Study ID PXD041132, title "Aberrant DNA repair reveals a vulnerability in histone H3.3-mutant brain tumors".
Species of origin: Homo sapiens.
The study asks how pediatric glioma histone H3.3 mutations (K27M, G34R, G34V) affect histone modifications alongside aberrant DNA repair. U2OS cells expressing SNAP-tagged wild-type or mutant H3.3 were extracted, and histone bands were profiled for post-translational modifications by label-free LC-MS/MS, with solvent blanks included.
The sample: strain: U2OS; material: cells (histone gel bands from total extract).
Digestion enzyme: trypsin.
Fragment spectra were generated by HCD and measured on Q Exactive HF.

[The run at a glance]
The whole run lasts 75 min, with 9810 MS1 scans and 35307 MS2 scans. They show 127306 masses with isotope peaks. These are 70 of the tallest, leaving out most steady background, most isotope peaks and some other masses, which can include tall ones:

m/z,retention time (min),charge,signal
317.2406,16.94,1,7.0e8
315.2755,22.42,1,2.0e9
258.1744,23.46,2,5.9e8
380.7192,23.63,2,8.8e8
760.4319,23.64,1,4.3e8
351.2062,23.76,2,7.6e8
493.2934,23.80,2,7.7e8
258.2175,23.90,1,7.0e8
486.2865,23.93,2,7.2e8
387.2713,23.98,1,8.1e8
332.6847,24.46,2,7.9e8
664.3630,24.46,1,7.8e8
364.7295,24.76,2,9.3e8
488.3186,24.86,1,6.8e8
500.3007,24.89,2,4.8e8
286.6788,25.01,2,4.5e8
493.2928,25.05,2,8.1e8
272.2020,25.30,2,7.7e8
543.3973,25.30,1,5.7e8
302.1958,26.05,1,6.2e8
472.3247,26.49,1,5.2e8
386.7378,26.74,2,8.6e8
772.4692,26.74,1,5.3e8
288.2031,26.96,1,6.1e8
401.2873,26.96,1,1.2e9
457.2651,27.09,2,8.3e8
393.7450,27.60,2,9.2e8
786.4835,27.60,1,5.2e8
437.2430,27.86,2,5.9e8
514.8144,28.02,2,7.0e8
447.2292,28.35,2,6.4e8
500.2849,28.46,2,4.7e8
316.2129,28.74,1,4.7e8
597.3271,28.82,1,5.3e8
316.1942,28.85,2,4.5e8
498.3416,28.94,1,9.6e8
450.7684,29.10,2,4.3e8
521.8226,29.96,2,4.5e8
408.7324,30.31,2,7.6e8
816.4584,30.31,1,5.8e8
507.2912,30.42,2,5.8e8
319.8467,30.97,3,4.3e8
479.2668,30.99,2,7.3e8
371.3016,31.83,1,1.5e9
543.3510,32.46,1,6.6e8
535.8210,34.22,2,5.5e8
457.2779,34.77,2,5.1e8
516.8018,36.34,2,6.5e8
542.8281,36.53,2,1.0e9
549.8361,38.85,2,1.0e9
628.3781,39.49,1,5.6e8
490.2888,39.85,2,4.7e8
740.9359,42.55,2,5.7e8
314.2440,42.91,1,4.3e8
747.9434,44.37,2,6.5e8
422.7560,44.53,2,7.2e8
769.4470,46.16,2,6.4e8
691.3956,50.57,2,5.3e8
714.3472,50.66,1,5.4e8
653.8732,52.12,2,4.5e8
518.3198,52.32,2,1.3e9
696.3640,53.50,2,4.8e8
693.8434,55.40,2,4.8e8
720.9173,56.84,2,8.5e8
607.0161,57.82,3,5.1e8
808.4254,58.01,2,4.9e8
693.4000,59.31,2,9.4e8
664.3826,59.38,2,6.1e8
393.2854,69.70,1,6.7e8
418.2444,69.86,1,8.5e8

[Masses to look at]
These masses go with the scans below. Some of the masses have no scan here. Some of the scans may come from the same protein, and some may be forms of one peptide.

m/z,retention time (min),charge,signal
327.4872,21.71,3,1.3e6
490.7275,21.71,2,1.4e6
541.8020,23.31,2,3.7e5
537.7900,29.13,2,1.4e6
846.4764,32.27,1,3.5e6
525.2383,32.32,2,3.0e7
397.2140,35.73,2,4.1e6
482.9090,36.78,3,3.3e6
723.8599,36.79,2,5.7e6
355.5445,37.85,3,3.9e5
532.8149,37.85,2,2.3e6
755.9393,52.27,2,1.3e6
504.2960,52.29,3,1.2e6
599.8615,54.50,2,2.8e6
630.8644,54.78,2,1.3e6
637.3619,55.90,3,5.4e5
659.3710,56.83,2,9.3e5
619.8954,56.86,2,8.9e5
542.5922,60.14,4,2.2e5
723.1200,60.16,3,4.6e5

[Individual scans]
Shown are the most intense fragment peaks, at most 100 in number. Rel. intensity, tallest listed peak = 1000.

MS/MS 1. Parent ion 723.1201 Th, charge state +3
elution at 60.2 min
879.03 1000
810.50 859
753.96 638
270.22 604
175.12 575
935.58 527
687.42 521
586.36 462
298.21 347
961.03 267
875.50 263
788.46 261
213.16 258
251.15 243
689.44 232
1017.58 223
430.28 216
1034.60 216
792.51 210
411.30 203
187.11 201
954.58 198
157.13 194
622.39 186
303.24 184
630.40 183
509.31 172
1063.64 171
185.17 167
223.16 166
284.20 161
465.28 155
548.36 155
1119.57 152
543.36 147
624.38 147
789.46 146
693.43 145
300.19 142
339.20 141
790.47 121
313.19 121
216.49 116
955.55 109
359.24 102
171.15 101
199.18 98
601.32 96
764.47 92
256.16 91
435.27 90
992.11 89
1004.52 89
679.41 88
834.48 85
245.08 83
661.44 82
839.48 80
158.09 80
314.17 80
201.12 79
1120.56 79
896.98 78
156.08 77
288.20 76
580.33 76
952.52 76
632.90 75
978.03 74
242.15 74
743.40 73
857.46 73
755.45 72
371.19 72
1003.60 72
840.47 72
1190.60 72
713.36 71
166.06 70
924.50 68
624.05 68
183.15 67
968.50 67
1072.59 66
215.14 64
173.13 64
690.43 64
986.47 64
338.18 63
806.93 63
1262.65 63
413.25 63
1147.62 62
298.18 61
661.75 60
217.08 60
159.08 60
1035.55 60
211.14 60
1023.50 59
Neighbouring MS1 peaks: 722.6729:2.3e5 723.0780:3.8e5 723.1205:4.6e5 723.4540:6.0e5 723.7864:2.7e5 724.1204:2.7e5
Assignments: 175.12 = y1, 288.20 = y2, 632.90 = y10++, 689.44 = y11++, 753.96 = y12++, 810.50 = y13++, 879.03 = y14++, 586.36 = y14+++, 935.58 = y15++, 624.05 = y15+++, 992.11 = y16++, 661.75 = y16+++, 298.21 = b2, 411.30 = b3, 548.36 = b4, 661.44 = b5, 790.47 = b6, 158.09 = y1-NH3, 1063.64 = y9-NH3, 624.38 = y10-NH3++, 157.13 = a1, 270.22 = a2
Hits:
1) K(prop)LIHLEIK(prop)PAIRNQIIR (prob. 90%)
From: Dual specificity mitogen-activated protein kinase kinase 2 (MAP2K2, P36507) (or a close relative)

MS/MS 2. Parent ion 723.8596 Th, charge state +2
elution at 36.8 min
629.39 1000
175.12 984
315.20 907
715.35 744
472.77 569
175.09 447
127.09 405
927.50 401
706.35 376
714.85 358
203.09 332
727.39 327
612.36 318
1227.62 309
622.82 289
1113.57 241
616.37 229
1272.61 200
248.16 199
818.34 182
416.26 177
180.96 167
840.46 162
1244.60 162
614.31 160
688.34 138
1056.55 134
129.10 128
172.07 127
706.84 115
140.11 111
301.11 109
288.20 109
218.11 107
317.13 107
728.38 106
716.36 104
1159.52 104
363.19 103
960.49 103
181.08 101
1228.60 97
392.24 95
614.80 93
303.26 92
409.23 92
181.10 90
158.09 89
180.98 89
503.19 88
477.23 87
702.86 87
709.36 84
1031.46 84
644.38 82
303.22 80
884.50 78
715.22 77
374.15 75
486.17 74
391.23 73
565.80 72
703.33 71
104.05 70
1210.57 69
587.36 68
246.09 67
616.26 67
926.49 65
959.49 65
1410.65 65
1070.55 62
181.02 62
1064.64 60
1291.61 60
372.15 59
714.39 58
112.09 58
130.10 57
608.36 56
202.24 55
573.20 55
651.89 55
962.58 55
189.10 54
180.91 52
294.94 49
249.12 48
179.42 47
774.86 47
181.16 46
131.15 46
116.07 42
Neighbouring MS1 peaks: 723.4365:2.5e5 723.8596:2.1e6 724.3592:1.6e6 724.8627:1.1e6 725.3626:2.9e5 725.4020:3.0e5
Assignments: 175.12 = y1, 288.20 = y2, 416.26 = y3, 629.39 = y5, 472.77 = y8++, 565.80 = y10++, 622.82 = y11++, 688.34 = y12++, 203.09 = b2, 317.13 = b3, 374.15 = b4, 503.19 = b5, 818.34 = b8, 1031.46 = b10, 1159.52 = b11, 1272.61 = b12, 158.09 = y1-NH3, 612.36 = y5-NH3, 727.39 = y6-NH3, 840.46 = y7-NH3, 927.50 = y8-NH3, 1056.55 = y9-NH3, 1113.57 = y10-NH3, 1227.62 = y11-NH3, 614.31 = y11-NH3++, 486.17 = b5-NH3, 573.20 = b6-NH3, 175.09 = a2, 1244.60 = a12, 714.85 = p-H2O++, 715.35 = p-NH3++, 172.07 = int. NG, 246.09 = int. MN, 301.11 = int. NGE, 104.05 = imm. M, 112.09 = imm. R-NH3
Hits:
1) AMNGESLDGRQIR (prob. 99%)
From: RNA-binding protein 3 (RBM3, P98179)

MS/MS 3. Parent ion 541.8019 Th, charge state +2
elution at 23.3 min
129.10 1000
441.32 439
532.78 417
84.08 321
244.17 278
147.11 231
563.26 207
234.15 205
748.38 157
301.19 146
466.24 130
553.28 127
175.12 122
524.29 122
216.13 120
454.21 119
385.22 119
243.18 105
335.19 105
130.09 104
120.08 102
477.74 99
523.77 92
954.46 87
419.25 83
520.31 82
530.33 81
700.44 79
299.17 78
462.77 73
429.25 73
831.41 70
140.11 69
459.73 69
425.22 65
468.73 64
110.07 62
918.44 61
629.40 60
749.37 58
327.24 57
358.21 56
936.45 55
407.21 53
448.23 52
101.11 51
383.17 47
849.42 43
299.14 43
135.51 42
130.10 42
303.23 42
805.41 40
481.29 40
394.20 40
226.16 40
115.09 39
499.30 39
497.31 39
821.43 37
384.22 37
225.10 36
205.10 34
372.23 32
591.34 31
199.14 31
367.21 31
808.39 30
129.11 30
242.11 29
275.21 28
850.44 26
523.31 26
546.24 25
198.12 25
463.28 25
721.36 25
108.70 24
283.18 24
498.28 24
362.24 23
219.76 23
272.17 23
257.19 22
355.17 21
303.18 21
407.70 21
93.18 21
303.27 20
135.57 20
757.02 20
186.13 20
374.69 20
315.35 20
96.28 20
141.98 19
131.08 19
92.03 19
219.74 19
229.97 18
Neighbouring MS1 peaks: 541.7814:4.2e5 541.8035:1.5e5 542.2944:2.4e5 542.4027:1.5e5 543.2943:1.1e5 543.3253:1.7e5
Assignments: 147.11 = y1, 275.21 = y2, 362.24 = y3, 530.33 = y5, 629.40 = y6, 700.44 = y7, 419.25 = y8++, 462.77 = y9++, 383.17 = b4, 454.21 = b5, 553.28 = b6, 721.36 = b8, 808.39 = b9, 129.10 = y1-H2O, 130.09 = y1-NH3, 131.08 = a2, 355.17 = a4, 84.08 = imm. K-NH3, 101.11 = imm. K, 110.07 = imm. H
Hits:
1) SASHAVPASKK (prob. 99%)
From: Optic atrophy 3 protein (OPA3, Q9H6K4)

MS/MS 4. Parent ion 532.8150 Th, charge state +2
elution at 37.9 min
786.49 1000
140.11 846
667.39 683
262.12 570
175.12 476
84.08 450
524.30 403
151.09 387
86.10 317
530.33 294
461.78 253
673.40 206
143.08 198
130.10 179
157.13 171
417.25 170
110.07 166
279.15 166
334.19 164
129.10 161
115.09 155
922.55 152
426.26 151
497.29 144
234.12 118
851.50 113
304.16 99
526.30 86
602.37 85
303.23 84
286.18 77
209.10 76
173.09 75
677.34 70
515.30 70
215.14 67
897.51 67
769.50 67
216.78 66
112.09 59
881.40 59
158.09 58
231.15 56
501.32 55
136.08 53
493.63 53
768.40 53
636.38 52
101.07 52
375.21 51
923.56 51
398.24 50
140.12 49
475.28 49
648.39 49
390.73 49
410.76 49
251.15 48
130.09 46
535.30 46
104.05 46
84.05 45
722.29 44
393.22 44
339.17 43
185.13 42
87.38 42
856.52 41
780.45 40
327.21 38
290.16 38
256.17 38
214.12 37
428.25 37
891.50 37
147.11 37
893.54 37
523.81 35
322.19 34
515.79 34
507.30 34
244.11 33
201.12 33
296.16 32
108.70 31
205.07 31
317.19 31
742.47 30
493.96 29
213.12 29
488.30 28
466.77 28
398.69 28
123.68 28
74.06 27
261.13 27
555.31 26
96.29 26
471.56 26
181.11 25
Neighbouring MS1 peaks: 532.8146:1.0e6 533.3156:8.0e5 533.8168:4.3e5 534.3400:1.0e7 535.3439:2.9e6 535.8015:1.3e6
Assignments: 175.12 = y1, 304.16 = y2, 417.25 = y3, 530.33 = y4, 667.39 = y5, 334.19 = y5++, 851.50 = y6, 426.26 = y6++, 922.55 = y7, 461.78 = y7++, 497.29 = y8++, 143.08 = b2, 214.12 = b3, 398.24 = b4, 535.30 = b5, 648.39 = b6, 158.09 = y1-NH3, 488.30 = y8-H2O++, 115.09 = a2, 523.81 = p-H2O++, 524.30 = p-NH3++, 327.21 = int. AAK(prop), 393.22 = int. AK(prop)H, 84.05 = imm. E-H2O, 86.10 = imm. L/I, 110.07 = imm. H, 112.09 = imm. R-NH3
Hits:
1) AAAK(prop)HLIER (prob. 90%)
From: Ubiquitin-protein ligase E3A (UBE3A, Q05086)

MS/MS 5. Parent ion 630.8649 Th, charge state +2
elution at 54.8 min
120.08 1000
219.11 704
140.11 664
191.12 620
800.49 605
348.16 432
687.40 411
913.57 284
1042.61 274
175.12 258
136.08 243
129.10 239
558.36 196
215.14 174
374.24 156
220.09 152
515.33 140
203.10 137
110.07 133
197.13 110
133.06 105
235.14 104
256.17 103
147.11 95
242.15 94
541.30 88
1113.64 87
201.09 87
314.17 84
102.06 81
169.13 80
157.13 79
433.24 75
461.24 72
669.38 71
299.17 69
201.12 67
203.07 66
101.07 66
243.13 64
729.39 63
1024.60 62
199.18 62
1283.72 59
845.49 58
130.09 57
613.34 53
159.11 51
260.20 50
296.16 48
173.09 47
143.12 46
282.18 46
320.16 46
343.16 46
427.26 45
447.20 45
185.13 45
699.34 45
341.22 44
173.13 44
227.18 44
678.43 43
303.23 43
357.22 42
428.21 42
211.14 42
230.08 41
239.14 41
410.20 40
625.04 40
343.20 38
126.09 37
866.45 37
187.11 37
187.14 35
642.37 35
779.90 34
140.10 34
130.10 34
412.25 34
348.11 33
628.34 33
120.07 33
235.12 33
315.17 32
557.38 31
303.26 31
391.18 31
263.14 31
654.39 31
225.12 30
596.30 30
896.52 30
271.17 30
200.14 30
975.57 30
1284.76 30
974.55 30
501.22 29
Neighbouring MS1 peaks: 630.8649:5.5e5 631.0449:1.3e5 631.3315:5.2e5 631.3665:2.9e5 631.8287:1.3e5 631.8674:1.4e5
Assignments: 147.11 = y1, 260.20 = y2, 374.24 = y3, 558.36 = y4, 687.40 = y5, 800.49 = y6, 913.57 = y7, 1042.61 = y8, 219.11 = b2, 348.16 = b3, 461.24 = b4, 129.10 = y1-H2O, 130.09 = y1-NH3, 357.22 = y3-NH3, 1024.60 = y8-H2O, 191.12 = a2, 320.16 = a3, 433.24 = a4, 173.09 = int. AE-CO, 199.18 = int. II-CO, 201.09 = int. AE, 215.14 = int. EI-CO, 225.12 = int. EI-H2O, 227.18 = int. II, 243.13 = int. EI, 271.17 = int. K(prop)N-CO, 296.16 = int. EK(prop)-H2O, 299.17 = int. K(prop)N, 314.17 = int. EK(prop), 412.25 = int. K(prop)NL, 427.26 = int. IEK(prop), 541.30 = int. IEK(prop)N, 102.06 = imm. E, 120.08 = imm. F
Hits:
1) FAEIIEK(prop)NLK (prob. 90%)
From: Cytosol aminopeptidase (LAP3, P28838)

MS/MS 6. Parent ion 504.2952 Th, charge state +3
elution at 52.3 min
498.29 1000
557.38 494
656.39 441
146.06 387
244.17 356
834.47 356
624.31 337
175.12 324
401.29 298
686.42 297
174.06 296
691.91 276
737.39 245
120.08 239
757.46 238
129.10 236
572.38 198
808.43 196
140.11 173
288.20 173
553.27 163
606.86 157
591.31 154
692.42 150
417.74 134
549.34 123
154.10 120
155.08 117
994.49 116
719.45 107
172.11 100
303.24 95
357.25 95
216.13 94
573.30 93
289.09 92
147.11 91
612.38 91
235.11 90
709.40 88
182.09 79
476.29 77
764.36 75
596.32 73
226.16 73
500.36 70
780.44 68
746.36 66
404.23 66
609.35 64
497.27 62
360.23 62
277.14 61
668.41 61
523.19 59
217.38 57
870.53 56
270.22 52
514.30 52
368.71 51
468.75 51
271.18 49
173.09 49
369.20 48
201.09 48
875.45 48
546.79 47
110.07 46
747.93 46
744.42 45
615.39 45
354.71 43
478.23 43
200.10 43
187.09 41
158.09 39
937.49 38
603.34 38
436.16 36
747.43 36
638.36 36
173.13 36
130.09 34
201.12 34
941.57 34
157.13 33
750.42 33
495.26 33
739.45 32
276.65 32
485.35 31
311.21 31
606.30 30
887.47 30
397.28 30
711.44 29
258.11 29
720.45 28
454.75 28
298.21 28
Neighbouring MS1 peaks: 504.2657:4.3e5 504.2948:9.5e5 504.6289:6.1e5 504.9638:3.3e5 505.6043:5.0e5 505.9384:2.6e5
Assignments: 175.12 = y1, 288.20 = y2, 401.29 = y3, 500.36 = y4, 557.38 = y5, 686.42 = y6, 757.46 = y7, 870.53 = y8, 941.57 = y9, 549.34 = y10++, 606.86 = y11++, 656.39 = y12++, 691.91 = y13++, 200.10 = b2, 158.09 = y1-NH3, 668.41 = y6-H2O, 739.45 = y7-H2O, 182.09 = b2-H2O, 553.27 = b5-NH3, 276.65 = b5-H2O++, 277.14 = b5-NH3++, 624.31 = b6-NH3, 737.39 = b7-NH3, 368.71 = b7-H2O++, 369.20 = b7-NH3++, 808.43 = b8-NH3, 404.23 = b8-H2O++, 937.49 = b9-NH3, 468.75 = b9-H2O++, 994.49 = b10-NH3, 497.27 = b10-H2O++, 546.79 = b11-H2O++, 603.34 = b12-H2O++, 172.11 = a2, 271.18 = a3, 498.29 = p-H2O+++, 173.09 = int. AE-CO, 201.09 = int. AE, 258.11 = int. AEG
Hits:
1) QAVDRALAEGVLLR (prob. 99%)
From: Glutathione synthetase (GSS, P48637)

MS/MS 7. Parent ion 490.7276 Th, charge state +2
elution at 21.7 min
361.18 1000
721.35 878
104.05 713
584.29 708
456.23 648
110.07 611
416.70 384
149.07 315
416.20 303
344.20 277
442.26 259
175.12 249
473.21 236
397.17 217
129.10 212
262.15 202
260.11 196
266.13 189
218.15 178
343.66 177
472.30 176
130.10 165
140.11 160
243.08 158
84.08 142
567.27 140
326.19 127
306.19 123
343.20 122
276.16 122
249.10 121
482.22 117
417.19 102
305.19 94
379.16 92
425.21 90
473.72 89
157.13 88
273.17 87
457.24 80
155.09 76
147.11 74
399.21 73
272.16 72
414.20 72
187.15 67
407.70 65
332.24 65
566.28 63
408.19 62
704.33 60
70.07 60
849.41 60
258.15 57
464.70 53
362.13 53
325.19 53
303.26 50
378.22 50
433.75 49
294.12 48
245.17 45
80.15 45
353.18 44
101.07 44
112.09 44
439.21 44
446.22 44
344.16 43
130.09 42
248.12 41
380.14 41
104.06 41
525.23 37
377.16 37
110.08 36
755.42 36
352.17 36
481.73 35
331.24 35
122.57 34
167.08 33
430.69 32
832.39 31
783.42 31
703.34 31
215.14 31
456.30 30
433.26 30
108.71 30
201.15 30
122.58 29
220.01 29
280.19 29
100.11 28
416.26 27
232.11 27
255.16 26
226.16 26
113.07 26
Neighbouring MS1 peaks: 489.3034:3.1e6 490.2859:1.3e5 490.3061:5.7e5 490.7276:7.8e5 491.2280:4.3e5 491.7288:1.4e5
Assignments: 175.12 = y1, 262.15 = y2, 399.21 = y3, 456.23 = y4, 584.29 = y5, 721.35 = y6, 361.18 = y6++, 849.41 = y7, 425.21 = y7++, 260.11 = b2, 397.17 = b3, 439.21 = y4-NH3, 566.28 = y5-H2O, 567.27 = y5-NH3, 703.34 = y6-H2O, 704.33 = y6-NH3, 352.17 = y6-H2O++, 832.39 = y7-NH3, 416.20 = y7-H2O++, 416.70 = y7-NH3++, 243.08 = b2-NH3, 379.16 = b3-H2O, 380.14 = b3-NH3, 232.11 = a2, 481.73 = p-H2O++, 482.22 = p-NH3++, 266.13 = int. QH, 101.07 = imm. Q, 104.05 = imm. M, 110.07 = imm. H, 112.09 = imm. R-NH3
Hits:
1) MQHQGHSR (prob. 99%)
From: Vacuolar protein sorting-associated protein 35 (VPS35, Q96QK1)

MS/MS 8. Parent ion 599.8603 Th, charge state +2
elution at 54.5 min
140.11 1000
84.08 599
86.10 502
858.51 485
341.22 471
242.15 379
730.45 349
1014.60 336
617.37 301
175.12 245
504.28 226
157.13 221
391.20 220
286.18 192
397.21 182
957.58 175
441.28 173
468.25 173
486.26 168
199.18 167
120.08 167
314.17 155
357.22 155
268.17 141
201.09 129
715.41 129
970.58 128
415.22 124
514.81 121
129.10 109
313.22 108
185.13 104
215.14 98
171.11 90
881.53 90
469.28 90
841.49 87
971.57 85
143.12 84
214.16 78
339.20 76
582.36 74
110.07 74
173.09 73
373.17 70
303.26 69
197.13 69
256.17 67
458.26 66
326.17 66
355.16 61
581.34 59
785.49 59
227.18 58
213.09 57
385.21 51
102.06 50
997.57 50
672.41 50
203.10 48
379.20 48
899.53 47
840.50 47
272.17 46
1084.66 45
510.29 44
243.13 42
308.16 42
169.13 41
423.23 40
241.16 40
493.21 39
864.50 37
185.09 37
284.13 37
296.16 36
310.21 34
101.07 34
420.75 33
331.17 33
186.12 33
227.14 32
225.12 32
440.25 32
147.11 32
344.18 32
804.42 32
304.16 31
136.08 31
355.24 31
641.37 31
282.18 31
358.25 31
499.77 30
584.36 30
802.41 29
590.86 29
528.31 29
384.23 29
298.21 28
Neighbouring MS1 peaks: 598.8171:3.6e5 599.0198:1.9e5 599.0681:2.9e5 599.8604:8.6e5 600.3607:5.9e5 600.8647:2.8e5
Assignments: 175.12 = y1, 304.16 = y2, 391.20 = y3, 504.28 = y4, 617.37 = y5, 730.45 = y6, 858.51 = y7, 957.58 = y8, 1014.60 = y9, 242.15 = b2, 341.22 = b3, 469.28 = b4, 582.36 = b5, 357.22 = y6-NH3++, 840.50 = y7-H2O, 841.49 = y7-NH3, 420.75 = y7-H2O++, 997.57 = y9-NH3, 225.12 = b2-NH3, 157.13 = a1, 214.16 = a2, 313.22 = a3, 590.86 = p-H2O++, 199.18 = int. LL-CO, 227.18 = int. LL, 355.24 = int. QLL, 86.10 = imm. L/I, 101.07 = imm. Q, 102.06 = imm. E
Hits:
1) K(prop)GVQLLLSER (prob. 90%)
From: Ferroptosis suppressor protein 1 (AIFM2, Q9BRQ8)

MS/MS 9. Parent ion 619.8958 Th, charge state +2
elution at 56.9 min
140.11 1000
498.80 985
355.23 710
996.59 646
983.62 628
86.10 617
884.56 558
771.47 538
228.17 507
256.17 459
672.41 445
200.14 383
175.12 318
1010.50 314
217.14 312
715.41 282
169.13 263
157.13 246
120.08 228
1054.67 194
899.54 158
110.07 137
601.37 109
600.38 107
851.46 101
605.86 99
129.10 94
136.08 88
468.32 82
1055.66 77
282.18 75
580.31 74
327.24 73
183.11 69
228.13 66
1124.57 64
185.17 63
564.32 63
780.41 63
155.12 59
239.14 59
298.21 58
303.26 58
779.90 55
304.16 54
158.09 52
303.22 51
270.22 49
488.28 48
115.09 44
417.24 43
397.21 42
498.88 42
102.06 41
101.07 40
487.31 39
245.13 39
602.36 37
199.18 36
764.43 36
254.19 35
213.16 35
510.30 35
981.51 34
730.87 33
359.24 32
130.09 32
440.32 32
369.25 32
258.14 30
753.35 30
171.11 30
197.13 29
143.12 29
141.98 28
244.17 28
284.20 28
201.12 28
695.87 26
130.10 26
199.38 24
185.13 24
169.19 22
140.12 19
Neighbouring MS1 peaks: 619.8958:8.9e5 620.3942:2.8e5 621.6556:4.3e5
Assignments: 175.12 = y1, 304.16 = y2, 488.28 = y3, 601.37 = y4, 672.41 = y5, 771.47 = y6, 884.56 = y7, 983.62 = y8, 1054.67 = y9, 256.17 = b2, 355.23 = b3, 468.32 = b4, 284.20 = b5++, 158.09 = y1-NH3, 239.14 = b2-NH3, 157.13 = a1, 228.17 = a2, 327.24 = a3, 440.32 = a4, 143.12 = int. AV-CO, 171.11 = int. AV, 185.13 = int. AL, 185.17 = int. VL-CO, 213.16 = int. VL, 270.22 = int. LK(prop)-CO, 298.21 = int. LK(prop), 369.25 = int. ALK(prop), 86.10 = imm. L/I, 102.06 = imm. E
Hits:
1) K(prop)AVLVALK(prop)ER (prob. 85%)
From: Valine--tRNA ligase (VARS1, P26640)

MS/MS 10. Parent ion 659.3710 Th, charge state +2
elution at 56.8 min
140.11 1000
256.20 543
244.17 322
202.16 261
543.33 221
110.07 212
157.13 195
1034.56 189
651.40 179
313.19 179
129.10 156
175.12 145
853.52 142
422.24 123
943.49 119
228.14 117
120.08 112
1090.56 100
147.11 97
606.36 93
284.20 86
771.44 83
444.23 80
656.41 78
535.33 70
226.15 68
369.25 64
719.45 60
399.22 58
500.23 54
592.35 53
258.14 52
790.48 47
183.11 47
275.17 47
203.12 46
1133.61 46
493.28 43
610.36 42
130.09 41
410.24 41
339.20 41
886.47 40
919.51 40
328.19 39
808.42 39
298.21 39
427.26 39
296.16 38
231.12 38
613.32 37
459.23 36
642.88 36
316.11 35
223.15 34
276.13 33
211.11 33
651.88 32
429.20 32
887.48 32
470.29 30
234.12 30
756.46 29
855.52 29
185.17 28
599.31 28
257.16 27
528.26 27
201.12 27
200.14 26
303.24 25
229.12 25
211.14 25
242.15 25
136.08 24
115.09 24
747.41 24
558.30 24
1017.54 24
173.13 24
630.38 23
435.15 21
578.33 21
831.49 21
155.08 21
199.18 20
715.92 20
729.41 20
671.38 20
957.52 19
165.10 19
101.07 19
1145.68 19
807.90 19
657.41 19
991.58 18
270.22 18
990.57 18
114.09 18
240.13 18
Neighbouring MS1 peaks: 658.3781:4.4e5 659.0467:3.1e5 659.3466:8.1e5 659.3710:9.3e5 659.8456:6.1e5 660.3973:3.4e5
Assignments: 147.11 = y1, 275.17 = y2, 422.24 = y3, 535.33 = y4, 606.36 = y5, 719.45 = y6, 790.48 = y7, 919.51 = y8, 1034.56 = y9, 1133.61 = y10, 284.20 = b2, 399.22 = b3, 528.26 = b4, 599.31 = b5, 129.10 = y1-H2O, 130.09 = y1-NH3, 258.14 = y2-NH3, 1017.54 = y9-NH3, 558.30 = y10-H2O++, 157.13 = a1, 256.20 = a2, 298.21 = int. IAL, 316.11 = int. DEA, 369.25 = int. AIAL, 429.20 = int. DEAI, 101.07 = imm. Q, 120.08 = imm. F
Hits:
1) K(prop)VDEAIALFQK (prob. 90%)
From: Valine--tRNA ligase (VARS1, P26640)

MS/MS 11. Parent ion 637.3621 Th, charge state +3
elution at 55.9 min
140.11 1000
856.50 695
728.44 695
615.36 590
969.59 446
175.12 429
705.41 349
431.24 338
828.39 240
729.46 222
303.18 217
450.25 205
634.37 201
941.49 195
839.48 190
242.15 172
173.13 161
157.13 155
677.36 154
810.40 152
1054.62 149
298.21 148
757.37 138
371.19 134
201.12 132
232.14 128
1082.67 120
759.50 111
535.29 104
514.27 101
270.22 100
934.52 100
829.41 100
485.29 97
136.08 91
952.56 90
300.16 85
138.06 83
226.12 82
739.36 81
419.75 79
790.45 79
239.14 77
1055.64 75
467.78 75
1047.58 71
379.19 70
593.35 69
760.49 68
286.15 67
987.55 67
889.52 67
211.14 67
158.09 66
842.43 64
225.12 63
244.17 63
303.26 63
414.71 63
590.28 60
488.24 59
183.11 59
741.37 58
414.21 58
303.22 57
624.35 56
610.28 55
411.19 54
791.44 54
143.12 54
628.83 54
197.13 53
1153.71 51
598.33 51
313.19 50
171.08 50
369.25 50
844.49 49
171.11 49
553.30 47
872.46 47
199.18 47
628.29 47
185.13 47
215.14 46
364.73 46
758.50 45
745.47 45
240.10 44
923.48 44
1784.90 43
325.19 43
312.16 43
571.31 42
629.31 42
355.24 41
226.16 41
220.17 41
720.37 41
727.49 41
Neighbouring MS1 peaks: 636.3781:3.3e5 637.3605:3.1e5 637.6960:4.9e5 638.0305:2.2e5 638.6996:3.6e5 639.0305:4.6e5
Assignments: 175.12 = y1, 303.18 = y2, 431.24 = y3, 615.36 = y4, 728.44 = y5, 364.73 = y5++, 856.50 = y6, 969.59 = y7, 485.29 = y7++, 1082.67 = y8, 1153.71 = y9, 201.12 = b2, 757.37 = b6, 379.19 = b6++, 414.71 = b7++, 941.49 = b8, 158.09 = y1-NH3, 286.15 = y2-NH3, 414.21 = y3-NH3, 598.33 = y4-NH3, 839.48 = y6-NH3, 952.56 = y7-NH3, 183.11 = b2-H2O, 739.36 = b6-H2O, 810.40 = b7-H2O, 923.48 = b8-H2O, 173.13 = a2, 157.13 = int. AI-CO, 185.13 = int. AI, 242.15 = int. LQ, 270.22 = int. LK(prop)-CO, 298.21 = int. LK(prop), 300.16 = int. DK(prop), 313.19 = int. K(prop)Q, 355.24 = int. ILQ, 369.25 = int. K(prop)AI, 371.19 = int. DK(prop)A
Hits:
1) VTEQDK(prop)AILQLK(prop)QQR (prob. 90%)
From: Charged multivesicular body protein 6 (CHMP6, Q96FZ7)

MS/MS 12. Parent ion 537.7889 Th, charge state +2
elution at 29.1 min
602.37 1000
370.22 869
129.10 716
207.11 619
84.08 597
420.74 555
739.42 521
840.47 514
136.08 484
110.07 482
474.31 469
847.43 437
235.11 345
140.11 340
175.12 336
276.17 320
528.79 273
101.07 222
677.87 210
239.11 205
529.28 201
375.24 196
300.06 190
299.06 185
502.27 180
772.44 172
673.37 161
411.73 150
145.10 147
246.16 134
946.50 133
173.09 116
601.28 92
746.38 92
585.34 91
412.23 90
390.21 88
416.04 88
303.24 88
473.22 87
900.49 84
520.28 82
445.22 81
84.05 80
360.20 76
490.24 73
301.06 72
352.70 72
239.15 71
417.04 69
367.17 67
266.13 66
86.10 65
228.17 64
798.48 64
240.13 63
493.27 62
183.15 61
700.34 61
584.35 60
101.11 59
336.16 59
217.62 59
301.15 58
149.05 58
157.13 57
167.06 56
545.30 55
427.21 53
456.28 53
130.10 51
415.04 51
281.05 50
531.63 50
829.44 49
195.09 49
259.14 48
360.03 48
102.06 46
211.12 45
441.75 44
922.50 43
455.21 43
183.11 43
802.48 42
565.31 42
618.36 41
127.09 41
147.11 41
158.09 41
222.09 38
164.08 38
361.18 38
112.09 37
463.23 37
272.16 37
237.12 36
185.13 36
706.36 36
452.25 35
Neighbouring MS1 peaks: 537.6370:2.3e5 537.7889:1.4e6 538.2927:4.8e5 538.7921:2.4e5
Assignments: 175.12 = y1, 276.17 = y2, 375.24 = y3, 474.31 = y4, 602.37 = y5, 739.42 = y6, 370.22 = y6++, 840.47 = y7, 420.74 = y7++, 502.27 = y8++, 235.11 = b2, 336.16 = b3, 473.22 = b4, 601.28 = b5, 700.34 = b6, 158.09 = y1-NH3, 259.14 = y2-NH3, 584.35 = y5-H2O, 585.34 = y5-NH3, 411.73 = y7-H2O++, 412.23 = y7-NH3++, 493.27 = y8-H2O++, 455.21 = b4-H2O, 207.11 = a2, 445.22 = a4, 528.79 = p-H2O++, 529.28 = p-NH3++, 211.12 = int. TH-CO, 239.11 = int. TH, 266.13 = int. HQ, 367.17 = int. THQ, 84.05 = imm. Q-NH3, 101.07 = imm. Q, 110.07 = imm. H, 112.09 = imm. R-NH3, 136.08 = imm. Y
Hits:
1) AYTHQVVTR (prob. 99%)
From: Cyclin-dependent kinase 7 (CDK7, P50613)
Likely interfering peptide: KVTGTLDANR (2+), giving 228.17 = b2, 360.20 = y3, 746.38 = y7, 847.43 = y8, 946.50 = y9

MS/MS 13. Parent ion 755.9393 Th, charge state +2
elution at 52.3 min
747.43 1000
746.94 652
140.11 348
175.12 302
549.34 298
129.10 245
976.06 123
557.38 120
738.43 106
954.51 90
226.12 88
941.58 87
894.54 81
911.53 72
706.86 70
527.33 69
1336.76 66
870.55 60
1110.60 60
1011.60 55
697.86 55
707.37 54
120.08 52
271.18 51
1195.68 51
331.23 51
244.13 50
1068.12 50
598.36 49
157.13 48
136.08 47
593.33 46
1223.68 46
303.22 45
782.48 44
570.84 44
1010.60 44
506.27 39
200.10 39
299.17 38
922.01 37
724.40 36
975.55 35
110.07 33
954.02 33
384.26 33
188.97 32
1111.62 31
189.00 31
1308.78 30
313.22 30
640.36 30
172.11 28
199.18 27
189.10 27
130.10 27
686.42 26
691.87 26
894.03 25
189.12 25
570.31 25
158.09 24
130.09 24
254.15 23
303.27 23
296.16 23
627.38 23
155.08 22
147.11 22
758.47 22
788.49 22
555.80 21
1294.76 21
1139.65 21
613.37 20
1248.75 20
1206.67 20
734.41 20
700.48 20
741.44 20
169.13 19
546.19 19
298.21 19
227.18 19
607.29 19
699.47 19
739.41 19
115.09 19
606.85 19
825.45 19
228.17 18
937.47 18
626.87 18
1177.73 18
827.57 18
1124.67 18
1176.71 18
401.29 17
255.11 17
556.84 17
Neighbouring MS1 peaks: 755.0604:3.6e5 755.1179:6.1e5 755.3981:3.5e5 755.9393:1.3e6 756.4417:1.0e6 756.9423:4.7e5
The same neutral mass as scan 6, at another charge and at about the same time. The peaks in common include that scan's y1, y3, y5, y6, y8, y9, y10++ and y11++.
Assignments: 175.12 = y1, 401.29 = y3, 557.38 = y5, 686.42 = y6, 870.55 = y8, 941.58 = y9, 549.34 = y10++, 606.85 = y11++, 200.10 = b2, 299.17 = b3, 570.31 = b5, 825.45 = b8, 954.51 = b9, 506.27 = b10++, 1110.60 = b11, 555.80 = b11++, 1223.68 = b12, 1336.76 = b13, 158.09 = y1-NH3, 384.26 = y3-NH3, 1195.68 = y11-NH3, 1294.76 = y12-NH3, 937.47 = b9-NH3, 1206.67 = b12-NH3, 172.11 = a2, 271.18 = a3, 746.94 = p-H2O++, 747.43 = p-NH3++, 199.18 = int. LL-CO, 227.18 = int. LL
Hits:
1) QAVDRALAEGVLLR (prob. 99%)
From: Glutathione synthetase (GSS, P48637)

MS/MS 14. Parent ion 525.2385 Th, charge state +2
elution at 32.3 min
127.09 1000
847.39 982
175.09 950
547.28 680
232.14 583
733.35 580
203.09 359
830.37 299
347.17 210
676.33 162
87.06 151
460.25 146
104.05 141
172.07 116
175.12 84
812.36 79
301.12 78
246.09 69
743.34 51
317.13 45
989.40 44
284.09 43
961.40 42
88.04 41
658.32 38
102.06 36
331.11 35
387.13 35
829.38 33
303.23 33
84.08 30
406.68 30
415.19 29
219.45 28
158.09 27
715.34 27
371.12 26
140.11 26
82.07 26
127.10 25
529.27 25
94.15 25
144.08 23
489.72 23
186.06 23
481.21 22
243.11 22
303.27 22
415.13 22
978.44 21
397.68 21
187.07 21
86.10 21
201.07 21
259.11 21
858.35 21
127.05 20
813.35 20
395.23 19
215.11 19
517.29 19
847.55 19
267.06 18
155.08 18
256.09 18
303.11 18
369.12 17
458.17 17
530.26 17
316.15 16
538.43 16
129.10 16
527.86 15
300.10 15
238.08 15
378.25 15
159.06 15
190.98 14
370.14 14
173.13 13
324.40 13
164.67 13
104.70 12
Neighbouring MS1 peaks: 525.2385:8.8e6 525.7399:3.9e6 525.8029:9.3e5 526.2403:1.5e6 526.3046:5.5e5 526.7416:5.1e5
Against scan 2, this peptide measures about 397.24 Da lighter. The peaks in common include scan 2's b2, b3 and y1. Moved by the same mass, divided by the ion's charge: scan 2's y5 to 232.14 (y2 here), y12++ to 489.72 (y9++ here).
Assignments: 175.12 = y1, 232.14 = y2, 347.17 = y3, 460.25 = y4, 547.28 = y5, 676.33 = y6, 733.35 = y7, 847.39 = y8, 978.44 = y9, 489.72 = y9++, 203.09 = b2, 317.13 = b3, 158.09 = y1-NH3, 215.11 = y2-NH3, 529.27 = y5-H2O, 530.26 = y5-NH3, 658.32 = y6-H2O, 715.34 = y7-H2O, 829.38 = y8-H2O, 830.37 = y8-NH3, 415.19 = y8-H2O++, 961.40 = y9-NH3, 481.21 = y9-NH3++, 300.10 = b3-NH3, 175.09 = a2, 144.08 = int. NG-CO, 172.07 = int. NG, 187.07 = int. GE, 246.09 = int. MN, 301.12 = int. NGE, 303.11 = int. MNG, 316.15 = int. SLD, 86.10 = imm. L/I, 87.06 = imm. N, 88.04 = imm. D, 102.06 = imm. E, 104.05 = imm. M
Hits:
1) AMNGESLDGR (prob. 99%)
From: RNA-binding protein 3 (RBM3, P98179)

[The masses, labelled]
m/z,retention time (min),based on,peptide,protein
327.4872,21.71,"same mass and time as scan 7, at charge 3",MQHQGHSR,VPS35
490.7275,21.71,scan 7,MQHQGHSR,VPS35
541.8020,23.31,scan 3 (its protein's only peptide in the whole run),SASHAVPASKK,OPA3 (rests on one peptide)
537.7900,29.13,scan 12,AYTHQVVTR,CDK7
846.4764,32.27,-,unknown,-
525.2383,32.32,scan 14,AMNGESLDGR,RBM3
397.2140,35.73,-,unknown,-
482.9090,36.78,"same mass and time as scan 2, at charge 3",AMNGESLDGRQIR,RBM3
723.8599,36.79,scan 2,AMNGESLDGRQIR,RBM3
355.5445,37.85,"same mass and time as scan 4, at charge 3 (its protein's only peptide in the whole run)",AAAK(prop)HLIER,UBE3A (rests on one peptide)
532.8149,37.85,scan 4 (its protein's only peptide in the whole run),AAAK(prop)HLIER,UBE3A (rests on one peptide)
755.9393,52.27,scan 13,QAVDRALAEGVLLR,GSS
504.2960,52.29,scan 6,QAVDRALAEGVLLR,GSS
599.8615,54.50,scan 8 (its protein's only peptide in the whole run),K(prop)GVQLLLSER,AIFM2 (rests on one peptide)
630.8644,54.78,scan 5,FAEIIEK(prop)NLK,LAP3
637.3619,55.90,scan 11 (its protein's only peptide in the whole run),VTEQDK(prop)AILQLK(prop)QQR,CHMP6 (rests on one peptide)
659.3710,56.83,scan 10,K(prop)VDEAIALFQK,VARS1
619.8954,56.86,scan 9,K(prop)AVLVALK(prop)ER,VARS1
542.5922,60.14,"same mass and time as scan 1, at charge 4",K(prop)LIHLEIK(prop)PAIRNQIIR,MAP2K2 (or a close relative)
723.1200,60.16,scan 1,K(prop)LIHLEIK(prop)PAIRNQIIR,MAP2K2 (or a close relative)

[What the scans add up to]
- Scans 2 and 14: 2 peptides of RNA-binding protein 3 (RBM3, P98179). These scans cover residues 66-78 of its 157 residues.
- Scans 9 and 10: 2 peptides of Valine--tRNA ligase (VARS1, P26640). These scans cover residues 638-647 and 1252-1262 of its 1264 residues.